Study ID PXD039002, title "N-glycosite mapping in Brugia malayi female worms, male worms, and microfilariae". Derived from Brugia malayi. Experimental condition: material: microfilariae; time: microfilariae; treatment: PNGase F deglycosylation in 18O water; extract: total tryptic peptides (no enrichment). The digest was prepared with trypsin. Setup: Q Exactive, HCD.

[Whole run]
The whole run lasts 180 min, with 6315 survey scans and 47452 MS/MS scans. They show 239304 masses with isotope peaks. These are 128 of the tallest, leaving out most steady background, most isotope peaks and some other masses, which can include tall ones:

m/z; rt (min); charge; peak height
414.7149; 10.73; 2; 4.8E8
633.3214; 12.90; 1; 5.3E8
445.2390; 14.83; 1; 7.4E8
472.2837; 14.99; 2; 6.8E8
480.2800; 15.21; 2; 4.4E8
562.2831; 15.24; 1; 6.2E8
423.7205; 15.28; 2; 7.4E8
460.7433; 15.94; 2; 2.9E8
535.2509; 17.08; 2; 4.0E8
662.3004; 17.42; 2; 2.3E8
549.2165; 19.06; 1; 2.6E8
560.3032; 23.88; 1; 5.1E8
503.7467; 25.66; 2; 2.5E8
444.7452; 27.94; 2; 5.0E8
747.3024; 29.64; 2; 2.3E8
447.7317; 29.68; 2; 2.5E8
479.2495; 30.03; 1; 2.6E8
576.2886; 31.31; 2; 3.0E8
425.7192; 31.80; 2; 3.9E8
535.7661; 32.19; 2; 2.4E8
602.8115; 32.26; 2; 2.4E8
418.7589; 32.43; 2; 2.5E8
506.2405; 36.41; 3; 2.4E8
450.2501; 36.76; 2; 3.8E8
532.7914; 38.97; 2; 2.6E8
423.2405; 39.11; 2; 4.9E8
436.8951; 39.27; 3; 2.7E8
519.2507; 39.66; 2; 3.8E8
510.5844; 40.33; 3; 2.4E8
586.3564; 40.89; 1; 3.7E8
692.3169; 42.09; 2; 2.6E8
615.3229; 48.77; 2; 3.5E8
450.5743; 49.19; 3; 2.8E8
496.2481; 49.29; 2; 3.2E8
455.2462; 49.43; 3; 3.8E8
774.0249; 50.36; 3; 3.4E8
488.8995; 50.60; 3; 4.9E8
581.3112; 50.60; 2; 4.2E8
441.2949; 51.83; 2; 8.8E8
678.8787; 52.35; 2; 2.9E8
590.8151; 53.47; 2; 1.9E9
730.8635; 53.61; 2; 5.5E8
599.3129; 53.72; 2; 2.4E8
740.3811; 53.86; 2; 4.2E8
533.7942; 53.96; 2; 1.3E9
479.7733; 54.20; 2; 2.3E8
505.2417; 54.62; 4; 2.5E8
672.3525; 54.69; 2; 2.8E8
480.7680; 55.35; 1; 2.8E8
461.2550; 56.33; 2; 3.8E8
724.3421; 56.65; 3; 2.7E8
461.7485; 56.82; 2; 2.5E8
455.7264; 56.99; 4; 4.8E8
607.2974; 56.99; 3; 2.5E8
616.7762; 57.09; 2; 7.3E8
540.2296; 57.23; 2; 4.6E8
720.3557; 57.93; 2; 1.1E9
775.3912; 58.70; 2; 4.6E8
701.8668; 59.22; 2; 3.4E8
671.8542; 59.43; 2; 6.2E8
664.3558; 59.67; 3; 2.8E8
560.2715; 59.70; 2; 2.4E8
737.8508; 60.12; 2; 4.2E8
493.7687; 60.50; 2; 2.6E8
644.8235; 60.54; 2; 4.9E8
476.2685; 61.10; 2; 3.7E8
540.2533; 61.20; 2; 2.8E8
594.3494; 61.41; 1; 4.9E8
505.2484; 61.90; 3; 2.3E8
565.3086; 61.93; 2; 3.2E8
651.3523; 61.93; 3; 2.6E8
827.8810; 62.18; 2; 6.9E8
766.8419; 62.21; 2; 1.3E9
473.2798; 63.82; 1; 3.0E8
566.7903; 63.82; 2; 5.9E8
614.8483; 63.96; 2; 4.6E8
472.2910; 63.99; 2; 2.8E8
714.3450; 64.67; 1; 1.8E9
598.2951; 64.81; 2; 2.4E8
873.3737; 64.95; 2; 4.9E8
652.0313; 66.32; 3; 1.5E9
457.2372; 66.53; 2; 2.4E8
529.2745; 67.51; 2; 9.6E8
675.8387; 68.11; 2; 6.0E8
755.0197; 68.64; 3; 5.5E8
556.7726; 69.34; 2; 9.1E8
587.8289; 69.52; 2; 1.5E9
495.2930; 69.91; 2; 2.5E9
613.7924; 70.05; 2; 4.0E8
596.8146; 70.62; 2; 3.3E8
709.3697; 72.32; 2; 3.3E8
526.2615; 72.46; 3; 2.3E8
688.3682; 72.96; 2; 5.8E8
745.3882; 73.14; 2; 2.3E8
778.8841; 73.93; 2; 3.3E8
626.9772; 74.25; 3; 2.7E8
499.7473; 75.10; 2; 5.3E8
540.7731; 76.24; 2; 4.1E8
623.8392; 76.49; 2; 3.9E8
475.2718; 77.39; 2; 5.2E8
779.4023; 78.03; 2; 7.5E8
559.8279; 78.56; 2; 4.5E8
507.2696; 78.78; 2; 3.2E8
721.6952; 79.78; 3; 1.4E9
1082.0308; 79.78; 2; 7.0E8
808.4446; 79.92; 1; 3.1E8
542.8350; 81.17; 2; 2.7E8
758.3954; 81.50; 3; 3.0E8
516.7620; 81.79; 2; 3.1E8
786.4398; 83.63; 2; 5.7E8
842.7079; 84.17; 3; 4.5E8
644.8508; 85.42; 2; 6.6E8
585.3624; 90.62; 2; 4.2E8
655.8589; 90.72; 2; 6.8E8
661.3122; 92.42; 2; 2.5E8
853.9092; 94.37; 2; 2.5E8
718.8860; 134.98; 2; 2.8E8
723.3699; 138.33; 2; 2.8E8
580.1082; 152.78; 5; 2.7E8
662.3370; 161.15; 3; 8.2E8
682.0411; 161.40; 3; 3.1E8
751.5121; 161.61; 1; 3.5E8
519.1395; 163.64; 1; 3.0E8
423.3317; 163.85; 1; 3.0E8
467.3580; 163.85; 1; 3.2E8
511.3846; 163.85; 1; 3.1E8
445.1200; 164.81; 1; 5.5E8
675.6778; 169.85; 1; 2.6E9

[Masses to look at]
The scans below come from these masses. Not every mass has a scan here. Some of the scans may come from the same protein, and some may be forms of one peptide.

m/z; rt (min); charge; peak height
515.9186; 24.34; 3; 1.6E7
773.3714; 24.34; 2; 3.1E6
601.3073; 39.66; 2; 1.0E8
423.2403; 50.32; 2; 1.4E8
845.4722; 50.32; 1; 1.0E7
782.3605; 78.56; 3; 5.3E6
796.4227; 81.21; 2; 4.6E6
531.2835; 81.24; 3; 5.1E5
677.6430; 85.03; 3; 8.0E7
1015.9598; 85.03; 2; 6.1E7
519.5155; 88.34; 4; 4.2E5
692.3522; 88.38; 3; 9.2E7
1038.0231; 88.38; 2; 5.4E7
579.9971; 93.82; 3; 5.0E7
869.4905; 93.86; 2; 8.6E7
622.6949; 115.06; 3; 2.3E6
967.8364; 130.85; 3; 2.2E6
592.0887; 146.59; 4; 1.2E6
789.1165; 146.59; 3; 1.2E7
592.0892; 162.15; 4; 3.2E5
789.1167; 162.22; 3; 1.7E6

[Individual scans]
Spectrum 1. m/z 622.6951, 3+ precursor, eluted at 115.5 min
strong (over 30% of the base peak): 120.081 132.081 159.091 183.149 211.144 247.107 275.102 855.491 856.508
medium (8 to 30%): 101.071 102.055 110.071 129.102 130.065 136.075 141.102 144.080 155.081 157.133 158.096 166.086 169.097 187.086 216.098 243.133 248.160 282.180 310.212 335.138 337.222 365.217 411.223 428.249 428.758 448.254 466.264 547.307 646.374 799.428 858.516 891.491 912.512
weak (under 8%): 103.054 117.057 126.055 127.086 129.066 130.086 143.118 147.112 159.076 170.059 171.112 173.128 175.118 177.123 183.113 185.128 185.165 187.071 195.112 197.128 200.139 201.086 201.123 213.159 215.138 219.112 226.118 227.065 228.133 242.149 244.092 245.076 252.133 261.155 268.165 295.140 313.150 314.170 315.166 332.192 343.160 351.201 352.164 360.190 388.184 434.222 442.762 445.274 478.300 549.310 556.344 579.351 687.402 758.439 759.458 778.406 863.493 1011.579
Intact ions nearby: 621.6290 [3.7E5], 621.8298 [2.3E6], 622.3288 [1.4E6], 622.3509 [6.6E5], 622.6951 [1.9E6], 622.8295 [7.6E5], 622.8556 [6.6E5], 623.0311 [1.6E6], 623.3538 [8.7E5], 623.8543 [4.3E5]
Fragment annotation:
147.112 y1
261.155 y2
332.192 y3
445.274 y4
687.402 y6
758.439 y7
855.491 y8
428.249 y8++
556.344 b5
799.428 b7
912.512 b8
1011.579 b9
129.102 y1-H2O
130.086 y1-NH3
315.166 y3-NH3
101.071 imm. Q
102.055 imm. E
Assignment: KISQVQDIVPALELANK
Match probability: 0.90
Other contenders: none close
From: Heat shock protein 60 (bma-hsp-60, A0A0K0JMP9)

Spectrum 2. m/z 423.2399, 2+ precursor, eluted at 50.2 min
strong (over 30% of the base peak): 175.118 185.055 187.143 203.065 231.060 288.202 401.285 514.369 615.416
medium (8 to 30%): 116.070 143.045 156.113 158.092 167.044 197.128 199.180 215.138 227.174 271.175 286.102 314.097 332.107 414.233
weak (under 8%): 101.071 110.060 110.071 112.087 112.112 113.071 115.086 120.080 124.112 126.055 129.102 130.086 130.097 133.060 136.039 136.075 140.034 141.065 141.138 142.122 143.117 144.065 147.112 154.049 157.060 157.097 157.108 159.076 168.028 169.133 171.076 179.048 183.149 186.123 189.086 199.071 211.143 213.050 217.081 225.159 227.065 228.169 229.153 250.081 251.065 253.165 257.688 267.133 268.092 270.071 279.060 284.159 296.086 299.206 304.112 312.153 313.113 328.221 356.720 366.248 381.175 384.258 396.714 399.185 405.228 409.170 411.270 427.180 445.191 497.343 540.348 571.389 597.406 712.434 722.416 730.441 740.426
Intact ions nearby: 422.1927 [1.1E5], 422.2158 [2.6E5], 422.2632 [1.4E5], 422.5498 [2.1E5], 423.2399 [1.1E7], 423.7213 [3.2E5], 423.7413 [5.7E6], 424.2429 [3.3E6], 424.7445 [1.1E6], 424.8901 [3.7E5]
Fragment annotation:
175.118 y1
288.202 y2
401.285 y3
514.369 y4
257.688 y4++
615.416 y5
730.441 y6
231.060 b2
332.107 b3
445.191 b4
157.108 y1-H2O
158.092 y1-NH3
271.175 y2-NH3
384.258 y3-NH3
497.343 y4-NH3
597.406 y5-H2O
299.206 y5-H2O++
712.434 y6-H2O
356.720 y6-H2O++
213.050 b2-H2O
314.097 b3-H2O
427.180 b4-H2O
203.065 a2
304.112 a3
414.233 p-H2O++
187.143 int. TL-CO
189.086 int. DT-CO
197.128 int. TL-H2O
199.071 int. DT-H2O
199.180 int. LI-CO
215.138 int. TL
217.081 int. DT
227.174 int. LI
328.221 int. TLI
112.087 imm. R-NH3
Assignment: DDTLILR
Match probability: 0.99
Other contenders: none close
From: Heat shock protein 60 (bma-hsp-60, A0A0K0JMP9)

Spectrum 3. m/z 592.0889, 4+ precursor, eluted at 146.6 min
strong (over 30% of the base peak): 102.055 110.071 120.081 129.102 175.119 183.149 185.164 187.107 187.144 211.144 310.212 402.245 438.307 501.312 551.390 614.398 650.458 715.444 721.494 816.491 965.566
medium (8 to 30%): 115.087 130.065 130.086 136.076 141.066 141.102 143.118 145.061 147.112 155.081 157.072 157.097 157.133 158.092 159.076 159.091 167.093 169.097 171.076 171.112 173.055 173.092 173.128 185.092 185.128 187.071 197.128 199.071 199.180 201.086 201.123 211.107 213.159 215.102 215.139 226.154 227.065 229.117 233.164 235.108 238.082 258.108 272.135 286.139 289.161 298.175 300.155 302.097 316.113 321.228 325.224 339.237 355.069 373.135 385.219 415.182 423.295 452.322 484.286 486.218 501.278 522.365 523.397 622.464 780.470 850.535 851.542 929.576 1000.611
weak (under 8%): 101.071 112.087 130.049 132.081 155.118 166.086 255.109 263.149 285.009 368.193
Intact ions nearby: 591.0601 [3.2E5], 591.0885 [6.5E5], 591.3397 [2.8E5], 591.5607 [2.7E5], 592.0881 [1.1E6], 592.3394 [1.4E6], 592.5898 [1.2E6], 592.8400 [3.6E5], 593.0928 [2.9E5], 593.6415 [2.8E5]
Fragment annotation:
175.119 y1
289.161 y2
402.245 y3
501.312 y4
614.398 y5
715.444 y6
816.491 y7
929.576 y8
1000.611 y9
226.154 b2
339.237 b3
438.307 b4
551.390 b5
650.458 b6
721.494 b7
850.535 b8
965.566 b9
158.092 y1-NH3
272.135 y2-NH3
385.219 y3-NH3
484.286 y4-NH3
321.228 b3-H2O
211.144 b4-NH3++
523.397 a5
622.464 a6
258.108 int. GEA
300.155 int. VAE
302.097 int. DGE
310.212 int. PIV
316.113 int. AED
373.135 int. DGEA
415.182 int. VAED
423.295 int. PIVI
522.365 int. PIVIV
102.055 imm. E
112.087 imm. R-NH3
Assignment: KPIVIVAEDVDGEALTTLVLNR
Match probability: 0.99
Other contenders: none close
From: Heat shock protein 60 (bma-hsp-60, A0A0K0JMP9)

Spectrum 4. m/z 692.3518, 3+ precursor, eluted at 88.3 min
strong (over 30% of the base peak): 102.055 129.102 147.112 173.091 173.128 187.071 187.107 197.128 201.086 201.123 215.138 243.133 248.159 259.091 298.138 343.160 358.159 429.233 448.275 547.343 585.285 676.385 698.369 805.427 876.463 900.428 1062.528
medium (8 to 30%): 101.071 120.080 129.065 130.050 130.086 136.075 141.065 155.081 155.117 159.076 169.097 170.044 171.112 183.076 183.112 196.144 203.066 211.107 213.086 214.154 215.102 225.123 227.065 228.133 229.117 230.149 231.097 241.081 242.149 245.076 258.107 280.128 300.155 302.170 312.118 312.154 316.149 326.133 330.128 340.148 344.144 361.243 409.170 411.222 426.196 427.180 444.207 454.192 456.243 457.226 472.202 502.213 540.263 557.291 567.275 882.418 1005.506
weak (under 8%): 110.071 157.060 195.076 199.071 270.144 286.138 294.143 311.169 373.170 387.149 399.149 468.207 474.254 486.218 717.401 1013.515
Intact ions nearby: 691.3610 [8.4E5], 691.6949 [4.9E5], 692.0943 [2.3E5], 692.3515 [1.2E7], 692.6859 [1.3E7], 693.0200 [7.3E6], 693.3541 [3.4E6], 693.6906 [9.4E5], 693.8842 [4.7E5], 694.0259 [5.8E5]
Fragment annotation:
147.112 y1
248.159 y2
361.243 y3
448.275 y4
547.343 y5
676.385 y6
805.427 y7
876.463 y8
1005.506 y9
1062.528 y10
243.133 b2
358.159 b3
457.226 b4
585.285 b5
698.369 b6
900.428 b8
1013.515 b9
129.102 y1-H2O
130.086 y1-NH3
230.149 y2-H2O
225.123 b2-H2O
340.148 b3-H2O
567.275 b5-H2O
882.418 b8-H2O
215.138 a2
429.233 a4
557.291 a5
258.107 int. GEA
286.138 int. DLG
298.138 int. ISD-H2O
300.155 int. LGE
302.170 int. SIT
312.118 int. EAE-H2O
316.149 int. ISD
326.133 int. EDV-H2O
330.128 int. EAE
343.160 int. DVQ
344.144 int. EDV
373.170 int. SDLG
387.149 int. GEAE
444.207 int. QISD
456.243 int. DVQI
472.202 int. EDVQ
101.071 imm. Q
102.055 imm. E
Assignment: IEDVQISDLGEAEEVSITK
Match probability: 0.99
Other contenders: none close
From: Heat shock protein 60 (bma-hsp-60, A0A0K0JMP9)

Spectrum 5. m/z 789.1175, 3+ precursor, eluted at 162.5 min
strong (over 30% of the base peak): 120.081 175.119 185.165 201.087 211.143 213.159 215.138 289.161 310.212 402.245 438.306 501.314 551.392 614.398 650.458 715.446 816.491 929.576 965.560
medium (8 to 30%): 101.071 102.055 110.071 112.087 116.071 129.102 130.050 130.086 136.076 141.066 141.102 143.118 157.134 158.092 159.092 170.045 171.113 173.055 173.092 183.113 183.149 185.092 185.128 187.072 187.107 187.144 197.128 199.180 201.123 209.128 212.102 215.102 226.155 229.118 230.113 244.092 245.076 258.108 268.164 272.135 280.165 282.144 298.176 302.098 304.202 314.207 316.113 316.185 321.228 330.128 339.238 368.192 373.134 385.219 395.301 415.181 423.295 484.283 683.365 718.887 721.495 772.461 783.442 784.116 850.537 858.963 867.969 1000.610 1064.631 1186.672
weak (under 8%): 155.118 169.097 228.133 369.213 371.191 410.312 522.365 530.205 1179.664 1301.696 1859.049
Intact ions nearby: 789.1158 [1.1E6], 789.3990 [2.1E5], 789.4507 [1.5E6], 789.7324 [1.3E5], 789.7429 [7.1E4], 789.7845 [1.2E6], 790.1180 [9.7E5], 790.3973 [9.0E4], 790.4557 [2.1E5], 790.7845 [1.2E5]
The same neutral mass as scan 3, at another charge, but 16 min later. Shared peaks include scan 3's y2, y3, y4, y5, y6, y7, y8 and y9.
Fragment annotation:
175.119 y1
289.161 y2
402.245 y3
501.314 y4
614.398 y5
715.446 y6
816.491 y7
929.576 y8
1000.610 y9
1186.672 y11
1301.696 y12
226.155 b2
339.238 b3
438.306 b4
551.392 b5
650.458 b6
721.495 b7
850.537 b8
965.560 b9
1064.631 b10
1179.664 b11
683.365 b13++
718.887 b14++
158.092 y1-NH3
272.135 y2-NH3
385.219 y3-NH3
484.283 y4-NH3
209.128 b2-NH3
321.228 b3-H2O
211.143 b4-NH3++
410.312 a4
783.442 p-NH3+++
143.118 int. VA-CO
157.134 int. AL-CO
171.113 int. VA
173.055 int. DG
173.092 int. AE-CO
185.128 int. AL
185.165 int. IV-CO
187.072 int. GE
187.107 int. DV-CO
187.144 int. LT-CO
197.128 int. LT-H2O
201.087 int. AE
213.159 int. IV
215.102 int. DV
215.138 int. LT
228.133 int. LN
245.076 int. ED
258.108 int. GEA
298.176 int. LTT-H2O
302.098 int. DGE
310.212 int. PIV
314.207 int. TLV
316.113 int. AED
316.185 int. LTT
330.128 int. DVD
371.191 int. GEAL
373.134 int. DGEA
415.181 int. VAED
423.295 int. PIVI
522.365 int. PIVIV
102.055 imm. E
112.087 imm. R-NH3
Assignment: KPIVIVAEDVDGEALTTLVLNR
Match probability: 0.99
Other contenders: none close
From: Heat shock protein 60 (bma-hsp-60, A0A0K0JMP9)

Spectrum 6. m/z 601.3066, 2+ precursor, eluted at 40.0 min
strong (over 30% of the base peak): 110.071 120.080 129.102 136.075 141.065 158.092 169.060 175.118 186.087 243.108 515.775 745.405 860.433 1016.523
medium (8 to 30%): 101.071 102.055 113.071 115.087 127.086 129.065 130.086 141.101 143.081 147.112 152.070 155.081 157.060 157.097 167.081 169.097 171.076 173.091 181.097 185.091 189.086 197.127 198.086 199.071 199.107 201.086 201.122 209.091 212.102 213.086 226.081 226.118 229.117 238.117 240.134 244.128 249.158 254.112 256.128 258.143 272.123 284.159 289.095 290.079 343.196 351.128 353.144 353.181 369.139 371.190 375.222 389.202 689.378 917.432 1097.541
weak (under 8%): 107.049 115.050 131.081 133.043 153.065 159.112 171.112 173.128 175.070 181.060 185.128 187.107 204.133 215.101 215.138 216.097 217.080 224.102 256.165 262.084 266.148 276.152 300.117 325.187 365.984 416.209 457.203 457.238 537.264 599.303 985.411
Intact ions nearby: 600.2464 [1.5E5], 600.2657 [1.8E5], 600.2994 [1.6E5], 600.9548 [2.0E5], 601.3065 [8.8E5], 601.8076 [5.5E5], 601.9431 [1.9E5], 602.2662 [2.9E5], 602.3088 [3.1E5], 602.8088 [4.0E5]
Fragment annotation:
147.112 y1
276.152 y2
375.222 y3
745.405 y7
860.433 y8
1016.523 y10
186.087 b2
243.108 b3
457.203 b5
129.102 y1-H2O
130.086 y1-NH3
258.143 y2-H2O
169.060 b2-NH3
226.081 b3-NH3
158.092 a2
272.123 int. GVD
300.117 int. DPS
371.190 int. PSSV
599.303 int. PSSVVE
102.055 imm. E
Assignment: NAGVDPSSVVEK
Match probability: 0.99
Other contenders: none close
From: Heat shock protein 60 (bma-hsp-60, A0A0K0JMP9)

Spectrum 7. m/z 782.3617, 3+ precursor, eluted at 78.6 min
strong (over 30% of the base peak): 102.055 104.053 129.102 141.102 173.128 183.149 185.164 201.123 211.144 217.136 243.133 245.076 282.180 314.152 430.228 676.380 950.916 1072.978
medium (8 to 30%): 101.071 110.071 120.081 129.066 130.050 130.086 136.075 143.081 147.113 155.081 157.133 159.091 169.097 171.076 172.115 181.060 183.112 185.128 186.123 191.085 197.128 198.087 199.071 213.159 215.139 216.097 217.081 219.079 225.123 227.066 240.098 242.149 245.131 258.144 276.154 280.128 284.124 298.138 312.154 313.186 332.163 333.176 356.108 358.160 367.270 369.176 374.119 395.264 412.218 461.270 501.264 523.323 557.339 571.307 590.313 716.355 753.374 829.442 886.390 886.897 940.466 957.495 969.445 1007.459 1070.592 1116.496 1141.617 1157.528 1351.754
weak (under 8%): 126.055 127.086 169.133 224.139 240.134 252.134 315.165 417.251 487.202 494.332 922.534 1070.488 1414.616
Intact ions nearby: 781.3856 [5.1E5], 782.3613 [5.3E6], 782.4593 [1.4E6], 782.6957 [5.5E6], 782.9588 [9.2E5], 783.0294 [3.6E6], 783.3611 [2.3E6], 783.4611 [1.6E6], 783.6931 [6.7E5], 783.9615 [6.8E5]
Fragment annotation:
147.113 y1
276.154 y2
461.270 y3
590.313 y4
753.374 y5
969.445 y7
1070.488 y8
1157.528 y9
1414.616 y11
886.390 y14++
950.916 y15++
1007.459 y16++
1072.978 y17++
1116.496 y18++
201.123 b2
332.163 b3
129.102 y1-H2O
130.086 y1-NH3
258.144 y2-H2O
183.112 b2-H2O
314.152 b3-H2O
173.128 a2
356.108 int. EDE-H2O
358.160 int. IED
374.119 int. EDE
487.202 int. IEDE
101.071 imm. Q
102.055 imm. E
104.053 imm. M
136.075 imm. Y
886.897 y14++ isotope
Assignment: ISMIEDELEQSTSEYEK(cam)EK
Match probability: 0.55
Other contenders: ISMIEDELEQSTSEYEKE(cam)K (confidence 0.20)
The fragments leave the site open.
From: Heat shock protein 60 (bma-hsp-60, A0A0K0JMP9), if the peptide is right

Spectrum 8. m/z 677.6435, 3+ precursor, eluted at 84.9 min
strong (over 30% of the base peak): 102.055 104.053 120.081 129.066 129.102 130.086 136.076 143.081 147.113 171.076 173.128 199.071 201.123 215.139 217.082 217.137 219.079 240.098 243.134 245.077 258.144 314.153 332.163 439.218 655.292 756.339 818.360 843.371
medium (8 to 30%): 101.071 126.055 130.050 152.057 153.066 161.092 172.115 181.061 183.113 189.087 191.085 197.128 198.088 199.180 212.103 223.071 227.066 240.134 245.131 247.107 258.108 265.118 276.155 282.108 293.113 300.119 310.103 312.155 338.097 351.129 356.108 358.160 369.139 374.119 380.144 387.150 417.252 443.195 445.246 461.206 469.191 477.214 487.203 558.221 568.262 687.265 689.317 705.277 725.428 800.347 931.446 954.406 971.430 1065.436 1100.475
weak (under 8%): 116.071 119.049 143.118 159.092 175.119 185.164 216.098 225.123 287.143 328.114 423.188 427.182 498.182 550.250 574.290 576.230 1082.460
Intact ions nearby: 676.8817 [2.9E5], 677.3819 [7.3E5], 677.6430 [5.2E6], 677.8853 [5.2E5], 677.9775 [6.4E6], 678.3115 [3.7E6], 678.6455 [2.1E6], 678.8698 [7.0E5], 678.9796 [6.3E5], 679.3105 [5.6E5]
Fragment annotation:
147.113 y1
276.155 y2
439.218 y3
568.262 y4
655.292 y5
756.339 y6
843.371 y7
971.430 y8
1100.475 y9
201.123 b2
332.163 b3
445.246 b4
574.290 b5
689.317 b6
818.360 b7
931.446 b8
129.102 y1-H2O
130.086 y1-NH3
258.144 y2-H2O
550.250 y4-H2O
954.406 y8-NH3
477.214 y8-H2O++
1082.460 y9-H2O
183.113 b2-H2O
314.153 b3-H2O
800.347 b7-H2O
173.128 a2
417.252 a4
356.108 int. EDE-H2O
358.160 int. IED
374.119 int. EDE
380.144 int. SEY
461.206 int. SMIE
487.203 int. IEDE
101.071 imm. Q
102.055 imm. E
104.053 imm. M
136.076 imm. Y
Assignment: ISMIEDELEQSTSEYEK
Match probability: 0.99
Other contenders: none close
From: Heat shock protein 60 (bma-hsp-60, A0A0K0JMP9)

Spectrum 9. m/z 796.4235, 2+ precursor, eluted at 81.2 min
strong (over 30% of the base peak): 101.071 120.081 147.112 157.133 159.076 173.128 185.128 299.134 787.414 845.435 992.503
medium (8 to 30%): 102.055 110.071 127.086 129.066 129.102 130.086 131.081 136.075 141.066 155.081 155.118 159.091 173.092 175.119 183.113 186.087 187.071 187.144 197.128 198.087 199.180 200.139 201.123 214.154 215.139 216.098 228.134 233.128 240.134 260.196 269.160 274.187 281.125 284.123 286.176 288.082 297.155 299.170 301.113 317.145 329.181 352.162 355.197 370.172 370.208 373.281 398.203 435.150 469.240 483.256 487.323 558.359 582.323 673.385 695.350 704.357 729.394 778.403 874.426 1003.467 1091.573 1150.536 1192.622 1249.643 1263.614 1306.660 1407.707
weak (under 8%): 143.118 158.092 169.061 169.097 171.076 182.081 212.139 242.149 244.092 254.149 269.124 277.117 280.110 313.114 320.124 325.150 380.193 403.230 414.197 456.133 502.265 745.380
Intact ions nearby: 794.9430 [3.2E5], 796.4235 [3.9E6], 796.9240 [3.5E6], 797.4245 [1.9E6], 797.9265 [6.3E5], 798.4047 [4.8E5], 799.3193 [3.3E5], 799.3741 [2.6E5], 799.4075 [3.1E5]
Fragment annotation:
147.112 y1
260.196 y2
373.281 y3
487.323 y4
558.359 y5
673.385 y6
845.435 y8
992.503 y9
1091.573 y10
1192.622 y11
1249.643 y12
1306.660 y13
1407.707 y14
704.357 y14++
185.128 b2
286.176 b3
129.102 y1-H2O
130.086 y1-NH3
695.350 y14-H2O++
483.256 b6-H2O
582.323 b7-H2O
729.394 b8-H2O
157.133 a2
787.414 p-H2O++
198.087 int. TGG-H2O
216.098 int. TGG
288.082 int. GDD
299.170 int. ANL
301.113 int. DAN
317.145 int. TGGT
320.124 int. FGD
414.197 int. DANL
435.150 int. FGDD
120.081 imm. F
Assignment: IATGGTVFGDDANLLK
Match probability: 0.99
Other contenders: none close
From: Heat shock protein 60 (bma-hsp-60, A0A0K0JMP9)

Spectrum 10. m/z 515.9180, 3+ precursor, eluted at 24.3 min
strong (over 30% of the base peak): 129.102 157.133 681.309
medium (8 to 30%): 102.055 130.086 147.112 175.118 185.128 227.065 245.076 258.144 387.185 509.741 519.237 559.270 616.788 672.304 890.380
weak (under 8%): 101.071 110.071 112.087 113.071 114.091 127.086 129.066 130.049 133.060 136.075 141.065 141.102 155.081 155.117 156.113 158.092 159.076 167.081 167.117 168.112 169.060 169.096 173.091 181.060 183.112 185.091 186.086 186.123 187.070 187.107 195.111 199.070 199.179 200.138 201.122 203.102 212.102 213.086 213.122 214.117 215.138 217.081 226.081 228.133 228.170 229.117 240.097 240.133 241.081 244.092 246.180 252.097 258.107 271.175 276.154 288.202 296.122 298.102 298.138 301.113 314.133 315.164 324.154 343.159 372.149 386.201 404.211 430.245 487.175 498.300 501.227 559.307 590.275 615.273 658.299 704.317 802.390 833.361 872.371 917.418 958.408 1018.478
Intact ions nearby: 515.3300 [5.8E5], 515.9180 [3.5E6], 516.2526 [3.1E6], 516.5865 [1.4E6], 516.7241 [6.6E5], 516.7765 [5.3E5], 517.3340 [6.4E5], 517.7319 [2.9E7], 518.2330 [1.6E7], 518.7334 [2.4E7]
Fragment annotation:
147.112 y1
276.154 y2
404.211 y3
519.237 y4
590.275 y5
704.317 y6
833.361 y7
890.380 y8
1018.478 y9
509.741 y9++
559.270 y10++
616.788 y11++
681.309 y12++
185.128 b2
129.102 y1-H2O
130.086 y1-NH3
258.144 y2-H2O
386.201 y3-H2O
387.185 y3-NH3
501.227 y4-H2O
872.371 y8-H2O
672.304 y12-H2O++
167.117 b2-H2O
157.133 a2
158.092 int. NA-CO
159.076 int. GE-CO
169.060 int. GE-H2O
186.086 int. NA
186.123 int. KG
187.070 int. GE
217.081 int. ED-CO
226.081 int. EN-H2O
227.065 int. ED-H2O
228.170 int. VK
240.097 int. QE-H2O
244.092 int. EN
245.076 int. ED
258.107 int. QE
301.113 int. GEN
315.164 int. KGE
372.149 int. GENA
101.071 imm. Q
102.055 imm. E
Assignment: AIEDVKGENADQEK
Match probability: 0.99
Other contenders: none close
From: Heat shock protein 60 (bma-hsp-60, A0A0K0JMP9)

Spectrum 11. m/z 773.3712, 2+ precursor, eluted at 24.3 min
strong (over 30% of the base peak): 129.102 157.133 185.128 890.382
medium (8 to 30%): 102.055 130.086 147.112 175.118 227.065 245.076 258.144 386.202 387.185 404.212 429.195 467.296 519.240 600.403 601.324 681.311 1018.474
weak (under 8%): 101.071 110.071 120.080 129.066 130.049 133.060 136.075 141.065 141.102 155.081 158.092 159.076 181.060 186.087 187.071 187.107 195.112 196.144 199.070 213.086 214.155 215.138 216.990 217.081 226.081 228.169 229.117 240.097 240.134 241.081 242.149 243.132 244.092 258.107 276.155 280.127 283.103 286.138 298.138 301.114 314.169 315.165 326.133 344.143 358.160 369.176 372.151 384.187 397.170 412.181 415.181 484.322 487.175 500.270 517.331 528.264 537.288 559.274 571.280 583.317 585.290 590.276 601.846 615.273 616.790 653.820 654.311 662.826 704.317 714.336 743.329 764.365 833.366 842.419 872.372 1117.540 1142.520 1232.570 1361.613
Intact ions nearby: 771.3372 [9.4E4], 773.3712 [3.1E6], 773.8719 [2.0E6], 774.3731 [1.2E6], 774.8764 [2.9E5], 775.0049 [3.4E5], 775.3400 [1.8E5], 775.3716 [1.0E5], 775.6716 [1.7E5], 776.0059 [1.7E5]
The same neutral mass as scan 10, at another charge and at about the same time. The peaks in common include that scan's y5, y6, y7, y8, y9, y10++, y11++ and y12++.
Fragment annotation:
147.112 y1
276.155 y2
404.212 y3
519.240 y4
590.276 y5
704.317 y6
833.366 y7
890.382 y8
1018.474 y9
1117.540 y10
559.274 y10++
1232.570 y11
616.790 y11++
1361.613 y12
681.311 y12++
185.128 b2
314.169 b3
429.195 b4
528.264 b5
842.419 b8
1142.520 b11
129.102 y1-H2O
130.086 y1-NH3
258.144 y2-H2O
386.202 y3-H2O
387.185 y3-NH3
872.372 y8-H2O
157.133 a2
500.270 a5
764.365 p-H2O++
158.092 int. NA-CO
159.076 int. GE-CO
186.087 int. NA
187.071 int. GE
215.138 int. IE-CO
217.081 int. ED-CO
226.081 int. EN-H2O
227.065 int. ED-H2O
228.169 int. VK
240.097 int. QE-H2O
243.132 int. IE
244.092 int. EN
245.076 int. ED
258.107 int. QE
283.103 int. GEN-H2O
301.114 int. GEN
315.165 int. KGE
326.133 int. EDV-H2O
344.143 int. EDV
358.160 int. IED
372.151 int. GENA
101.071 imm. Q
102.055 imm. E
Assignment: AIEDVKGENADQEK
Match probability: 0.99
Other contenders: none close
From: Heat shock protein 60 (bma-hsp-60, A0A0K0JMP9)

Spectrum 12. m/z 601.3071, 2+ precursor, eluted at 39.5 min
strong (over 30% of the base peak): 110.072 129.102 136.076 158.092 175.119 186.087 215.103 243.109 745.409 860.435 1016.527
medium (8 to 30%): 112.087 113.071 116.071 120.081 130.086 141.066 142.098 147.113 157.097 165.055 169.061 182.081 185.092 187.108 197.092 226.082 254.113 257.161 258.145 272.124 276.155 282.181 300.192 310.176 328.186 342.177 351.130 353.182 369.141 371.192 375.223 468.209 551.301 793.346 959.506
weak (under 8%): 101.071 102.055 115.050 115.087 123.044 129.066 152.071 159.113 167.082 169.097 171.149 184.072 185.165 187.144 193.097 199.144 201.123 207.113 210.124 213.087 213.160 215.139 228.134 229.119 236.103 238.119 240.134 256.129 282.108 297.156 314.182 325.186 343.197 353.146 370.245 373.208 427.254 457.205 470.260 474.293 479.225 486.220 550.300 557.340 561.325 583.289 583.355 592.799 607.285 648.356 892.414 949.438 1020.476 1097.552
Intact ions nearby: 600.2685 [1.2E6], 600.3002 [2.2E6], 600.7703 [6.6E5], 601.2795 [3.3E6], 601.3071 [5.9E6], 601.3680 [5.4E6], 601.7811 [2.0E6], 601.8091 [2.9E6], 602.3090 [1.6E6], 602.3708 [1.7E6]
Same precursor as scan 6. Recurring here: scan 6's b3, b5, y1, y2, y3, y7, y8 and y10.
Fragment annotation:
147.113 y1
276.155 y2
375.223 y3
474.293 y4
561.325 y5
648.356 y6
745.409 y7
373.208 y7++
860.435 y8
959.506 y9
1016.527 y10
186.087 b2
243.109 b3
342.177 b4
457.205 b5
129.102 y1-H2O
130.086 y1-NH3
258.145 y2-H2O
169.061 b2-NH3
226.082 b3-NH3
158.092 a2
314.182 a4
592.799 p-NH3++
228.134 int. AGV
272.124 int. GVD
310.176 int. VVE-H2O
328.186 int. VVE
371.192 int. PSSV
470.260 int. PSSVV
102.055 imm. E
Assignment: NAGVDPSSVVEK
Match probability: 0.99
Other contenders: none close
From: Heat shock protein 60 (bma-hsp-60, A0A0K0JMP9)

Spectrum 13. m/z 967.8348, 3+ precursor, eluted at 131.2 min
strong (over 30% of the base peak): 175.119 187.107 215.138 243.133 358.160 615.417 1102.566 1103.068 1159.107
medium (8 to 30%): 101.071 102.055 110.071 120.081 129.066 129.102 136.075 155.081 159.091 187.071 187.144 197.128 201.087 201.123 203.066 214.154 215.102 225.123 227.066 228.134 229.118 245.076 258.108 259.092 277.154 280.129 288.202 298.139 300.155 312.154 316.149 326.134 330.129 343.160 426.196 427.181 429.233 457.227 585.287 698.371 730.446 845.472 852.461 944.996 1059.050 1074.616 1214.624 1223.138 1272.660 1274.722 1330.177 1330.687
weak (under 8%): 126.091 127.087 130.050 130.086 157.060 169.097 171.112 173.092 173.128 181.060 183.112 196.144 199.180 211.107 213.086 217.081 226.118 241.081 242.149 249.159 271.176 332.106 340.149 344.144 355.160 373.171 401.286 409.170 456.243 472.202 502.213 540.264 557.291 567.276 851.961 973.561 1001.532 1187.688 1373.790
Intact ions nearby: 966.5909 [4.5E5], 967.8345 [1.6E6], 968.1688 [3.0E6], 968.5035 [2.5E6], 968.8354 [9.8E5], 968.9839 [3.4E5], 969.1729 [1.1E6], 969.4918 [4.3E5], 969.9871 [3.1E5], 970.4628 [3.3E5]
Relative to scan 4, the neutral mass is about 826.45 Da heavier. The peaks in common include that scan's b2, b3, b4, b5 and b6. Moved by the same mass: scan 4's y1 to 973.561 (y8 here), y2 to 1074.616 (y9 here), y3 to 1187.688 (y10 here), y4 to 1274.722 (y11 here), y5 to 1373.790 (y12 here).
Fragment annotation:
175.119 y1
288.202 y2
401.286 y3
615.417 y5
730.446 y6
845.472 y7
973.561 y8
1074.616 y9
1187.688 y10
1274.722 y11
1373.790 y12
851.961 y15++
944.996 y17++
1001.532 y18++
1059.050 y19++
1102.566 y20++
1159.107 y21++
1223.138 y22++
1272.660 y23++
1330.177 y24++
243.133 b2
358.160 b3
457.227 b4
585.287 b5
698.371 b6
271.176 y2-NH3
1214.624 y22-NH3++
225.123 b2-H2O
340.149 b3-H2O
567.276 b5-H2O
215.138 a2
429.233 a4
557.291 a5
169.097 int. VS-H2O
171.112 int. LG
173.092 int. EA-CO
173.128 int. IS-CO
183.112 int. IS-H2O
187.071 int. GE
187.107 int. VS
201.087 int. EA
201.123 int. IS
203.066 int. SD
214.154 int. QI-CO
215.102 int. DV
217.081 int. DT
227.066 int. ED-H2O
228.134 int. VQ
229.118 int. DL
241.081 int. EE-H2O
242.149 int. QI
245.076 int. ED
258.108 int. GEA
259.092 int. EE
298.139 int. ISD-H2O
300.155 int. LGE
316.149 int. ISD
326.134 int. EDV-H2O
330.129 int. EAE
332.106 int. DDT
343.160 int. DVQ
344.144 int. EDV
373.171 int. SDLG
456.243 int. DVQI
472.202 int. EDVQ
101.071 imm. Q
102.055 imm. E
852.461 y15++ isotope
1103.068 y20++ isotope
1330.687 y24++ isotope
Assignment: IEDVQISDLGEAEEVSITKDDTLILR
Match probability: 0.99
Other contenders: none close
From: Heat shock protein 60 (bma-hsp-60, A0A0K0JMP9)

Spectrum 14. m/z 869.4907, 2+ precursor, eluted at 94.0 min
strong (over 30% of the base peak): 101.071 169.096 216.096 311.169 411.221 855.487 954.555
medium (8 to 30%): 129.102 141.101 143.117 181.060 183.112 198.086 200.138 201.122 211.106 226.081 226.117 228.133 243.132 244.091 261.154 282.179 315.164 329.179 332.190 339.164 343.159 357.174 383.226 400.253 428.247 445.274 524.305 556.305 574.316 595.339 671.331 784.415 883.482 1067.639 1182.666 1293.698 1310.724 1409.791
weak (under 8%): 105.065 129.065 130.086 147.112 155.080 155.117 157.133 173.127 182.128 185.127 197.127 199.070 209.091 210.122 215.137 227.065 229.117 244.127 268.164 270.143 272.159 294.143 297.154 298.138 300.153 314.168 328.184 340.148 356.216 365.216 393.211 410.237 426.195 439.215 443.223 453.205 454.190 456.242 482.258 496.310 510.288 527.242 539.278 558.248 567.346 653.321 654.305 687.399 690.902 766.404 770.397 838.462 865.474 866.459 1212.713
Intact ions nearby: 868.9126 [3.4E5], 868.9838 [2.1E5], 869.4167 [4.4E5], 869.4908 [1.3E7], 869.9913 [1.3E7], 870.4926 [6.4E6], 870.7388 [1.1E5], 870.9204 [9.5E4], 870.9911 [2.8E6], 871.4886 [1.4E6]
Against scan 1, this peptide measures about 128.10 Da lighter. Recurring here: scan 1's y1, y2, y3, y4, y6 and y8. Moved by the same mass: scan 1's b5 to 428.247 (b4 here), b7 to 671.331 (b6 here), b8 to 784.415 (b7 here), b9 to 883.482 (b8 here).
Fragment annotation:
147.112 y1
261.154 y2
332.190 y3
445.274 y4
574.316 y5
687.399 y6
855.487 y8
954.555 y9
1067.639 y10
1182.666 y11
1310.724 y12
1409.791 y13
201.122 b2
329.179 b3
428.247 b4
556.305 b5
671.331 b6
784.415 b7
883.482 b8
1293.698 b12
129.102 y1-H2O
130.086 y1-NH3
244.127 y2-NH3
315.164 y3-NH3
838.462 y8-NH3
183.112 b2-H2O
311.169 b3-H2O
410.237 b4-H2O
411.221 b4-NH3
539.278 b5-NH3
653.321 b6-H2O
654.305 b6-NH3
766.404 b7-H2O
865.474 b8-H2O
866.459 b8-NH3
173.127 a2
400.253 a4
141.101 int. PA-CO
157.133 int. AL-CO
169.096 int. PA
185.127 int. AL
197.127 int. VP
198.086 int. SQ-H2O
200.138 int. QV-CO
215.137 int. LE-CO
216.096 int. SQ
228.133 int. QV
229.117 int. DI
243.132 int. LE
244.091 int. QD
268.164 int. VPA
282.179 int. PAL
314.168 int. ALE
328.184 int. DIV
343.159 int. VQD
356.216 int. LEL
357.174 int. QDI
443.223 int. SQVQ
456.242 int. VQDI
524.305 int. PALEL
595.339 int. PALELA
101.071 imm. Q
Assignment: ISQVQDIVPALELANK
Match probability: 0.99
Other contenders: none close
From: Heat shock protein 60 (bma-hsp-60, A0A0K0JMP9)

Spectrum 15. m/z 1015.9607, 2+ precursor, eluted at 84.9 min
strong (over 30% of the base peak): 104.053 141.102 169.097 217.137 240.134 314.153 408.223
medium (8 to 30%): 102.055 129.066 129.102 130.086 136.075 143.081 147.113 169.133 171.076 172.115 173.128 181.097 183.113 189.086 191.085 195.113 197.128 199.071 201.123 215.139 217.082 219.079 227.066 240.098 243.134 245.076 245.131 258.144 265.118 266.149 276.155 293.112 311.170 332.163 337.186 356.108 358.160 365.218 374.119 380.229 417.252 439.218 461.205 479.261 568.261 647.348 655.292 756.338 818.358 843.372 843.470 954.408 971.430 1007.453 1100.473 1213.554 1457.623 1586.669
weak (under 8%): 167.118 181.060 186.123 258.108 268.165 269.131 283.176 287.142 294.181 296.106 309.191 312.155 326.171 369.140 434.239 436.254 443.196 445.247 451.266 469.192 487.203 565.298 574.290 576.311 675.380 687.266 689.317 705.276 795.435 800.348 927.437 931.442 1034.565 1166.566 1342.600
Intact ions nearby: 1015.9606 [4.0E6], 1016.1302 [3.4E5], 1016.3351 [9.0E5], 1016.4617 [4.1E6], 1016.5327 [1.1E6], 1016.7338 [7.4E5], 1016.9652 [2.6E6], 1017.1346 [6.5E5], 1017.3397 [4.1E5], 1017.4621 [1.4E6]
The same neutral mass as scan 8, in a different charge state and at about the same time. The peaks in common include scan 8's y2, y3, y4, y5, y6, y7, y8 and y9.
Fragment annotation:
147.113 y1
276.155 y2
439.218 y3
568.261 y4
655.292 y5
756.338 y6
843.372 y7
971.430 y8
1100.473 y9
1213.554 y10
1342.600 y11
1457.623 y12
1586.669 y13
201.123 b2
332.163 b3
445.247 b4
574.290 b5
689.317 b6
818.358 b7
931.442 b8
129.102 y1-H2O
130.086 y1-NH3
258.144 y2-H2O
954.408 y8-NH3
183.113 b2-H2O
314.153 b3-H2O
800.348 b7-H2O
173.128 a2
417.252 a4
1007.453 p-NH3++
356.108 int. EDE-H2O
358.160 int. IED
374.119 int. EDE
461.205 int. SMIE
487.203 int. IEDE
102.055 imm. E
104.053 imm. M
136.075 imm. Y
Assignment: ISMIEDELEQSTSEYEK
Match probability: 0.99
Other contenders: none close
From: Heat shock protein 60 (bma-hsp-60, A0A0K0JMP9)

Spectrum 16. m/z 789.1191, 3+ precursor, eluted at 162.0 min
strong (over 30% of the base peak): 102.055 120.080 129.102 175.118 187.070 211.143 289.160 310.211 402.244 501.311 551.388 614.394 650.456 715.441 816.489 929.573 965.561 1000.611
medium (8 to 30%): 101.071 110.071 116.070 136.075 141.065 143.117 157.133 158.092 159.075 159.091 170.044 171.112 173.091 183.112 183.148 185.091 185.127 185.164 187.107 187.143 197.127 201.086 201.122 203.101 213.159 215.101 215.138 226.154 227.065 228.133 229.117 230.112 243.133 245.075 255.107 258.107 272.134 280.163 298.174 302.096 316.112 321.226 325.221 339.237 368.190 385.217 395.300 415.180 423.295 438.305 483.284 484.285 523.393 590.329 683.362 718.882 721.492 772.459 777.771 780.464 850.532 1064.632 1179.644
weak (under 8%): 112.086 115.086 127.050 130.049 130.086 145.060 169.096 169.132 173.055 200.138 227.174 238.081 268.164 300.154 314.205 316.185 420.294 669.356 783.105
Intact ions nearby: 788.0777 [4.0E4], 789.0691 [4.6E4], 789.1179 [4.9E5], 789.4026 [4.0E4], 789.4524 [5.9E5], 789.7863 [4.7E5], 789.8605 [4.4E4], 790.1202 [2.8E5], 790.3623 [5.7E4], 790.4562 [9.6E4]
The same precursor as scan 5. Recurring here: scan 5's y2, y3, y4, y5, y6, y7, y8 and y9.
Fragment annotation:
175.118 y1
289.160 y2
402.244 y3
501.311 y4
614.394 y5
715.441 y6
816.489 y7
929.573 y8
1000.611 y9
226.154 b2
339.237 b3
438.305 b4
551.388 b5
650.456 b6
721.492 b7
850.532 b8
965.561 b9
483.284 b9++
1064.632 b10
1179.644 b11
590.329 b11++
683.362 b13++
718.882 b14++
158.092 y1-NH3
272.134 y2-NH3
385.217 y3-NH3
484.285 y4-NH3
321.226 b3-H2O
420.294 b4-H2O
211.143 b4-NH3++
523.393 a5
783.105 p-H2O+++
143.117 int. VA-CO
145.060 int. DG-CO
157.133 int. AL-CO
159.075 int. GE-CO
171.112 int. VA
173.055 int. DG
173.091 int. AE-CO
185.091 int. TT-H2O
185.127 int. AL
185.164 int. IV-CO
187.070 int. GE
187.107 int. DV-CO
187.143 int. LT-CO
197.127 int. LT-H2O
200.138 int. LN-CO
201.086 int. AE
203.101 int. TT
213.159 int. IV
215.101 int. DV
215.138 int. LT
227.065 int. ED-H2O
228.133 int. LN
245.075 int. ED
258.107 int. GEA
298.174 int. LTT-H2O
300.154 int. VAE
302.096 int. DGE
310.211 int. PIV
314.205 int. TLV
316.112 int. AED
316.185 int. LTT
415.180 int. VAED
423.295 int. PIVI
102.055 imm. E
112.086 imm. R-NH3
Assignment: KPIVIVAEDVDGEALTTLVLNR
Match probability: 0.99
Other contenders: none close
From: Heat shock protein 60 (bma-hsp-60, A0A0K0JMP9)

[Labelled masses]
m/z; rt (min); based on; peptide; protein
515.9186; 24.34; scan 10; AIEDVKGENADQEK; bma-hsp-60
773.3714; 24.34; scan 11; AIEDVKGENADQEK; bma-hsp-60
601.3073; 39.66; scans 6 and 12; NAGVDPSSVVEK; bma-hsp-60
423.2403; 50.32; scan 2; DDTLILR; bma-hsp-60
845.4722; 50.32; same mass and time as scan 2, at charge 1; DDTLILR; bma-hsp-60
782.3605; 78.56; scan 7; ISMIEDELEQSTSEYEK(cam)EK (uncertain); bma-hsp-60, if the peptide is right
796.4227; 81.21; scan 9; IATGGTVFGDDANLLK; bma-hsp-60
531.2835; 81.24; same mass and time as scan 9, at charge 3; IATGGTVFGDDANLLK; bma-hsp-60
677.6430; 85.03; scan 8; ISMIEDELEQSTSEYEK; bma-hsp-60
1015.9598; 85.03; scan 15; ISMIEDELEQSTSEYEK; bma-hsp-60
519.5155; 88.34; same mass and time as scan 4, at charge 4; IEDVQISDLGEAEEVSITK; bma-hsp-60
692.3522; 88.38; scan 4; IEDVQISDLGEAEEVSITK; bma-hsp-60
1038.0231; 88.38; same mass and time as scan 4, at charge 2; IEDVQISDLGEAEEVSITK; bma-hsp-60
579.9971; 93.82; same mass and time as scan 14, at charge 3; ISQVQDIVPALELANK; bma-hsp-60
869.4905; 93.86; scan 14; ISQVQDIVPALELANK; bma-hsp-60
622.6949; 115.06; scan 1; KISQVQDIVPALELANK; bma-hsp-60
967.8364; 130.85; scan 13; IEDVQISDLGEAEEVSITKDDTLILR; bma-hsp-60
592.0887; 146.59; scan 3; KPIVIVAEDVDGEALTTLVLNR; bma-hsp-60
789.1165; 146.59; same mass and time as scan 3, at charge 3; KPIVIVAEDVDGEALTTLVLNR; bma-hsp-60
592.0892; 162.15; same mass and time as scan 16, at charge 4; KPIVIVAEDVDGEALTTLVLNR; bma-hsp-60
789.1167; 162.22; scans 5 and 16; KPIVIVAEDVDGEALTTLVLNR; bma-hsp-60

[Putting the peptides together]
- Scans 1, 2, 3, 4, 5, 6, 8, 9, 10, 11, 12, 13, 14, 15 and 16: 10 peptides of Heat shock protein 60 (bma-hsp-60, A0A0K0JMP9). These scans cover residues 248-264, 267-288, 316-357, 369-385, 448-461 and 480-491 of its 574 residues. Scan 7 may belong here too.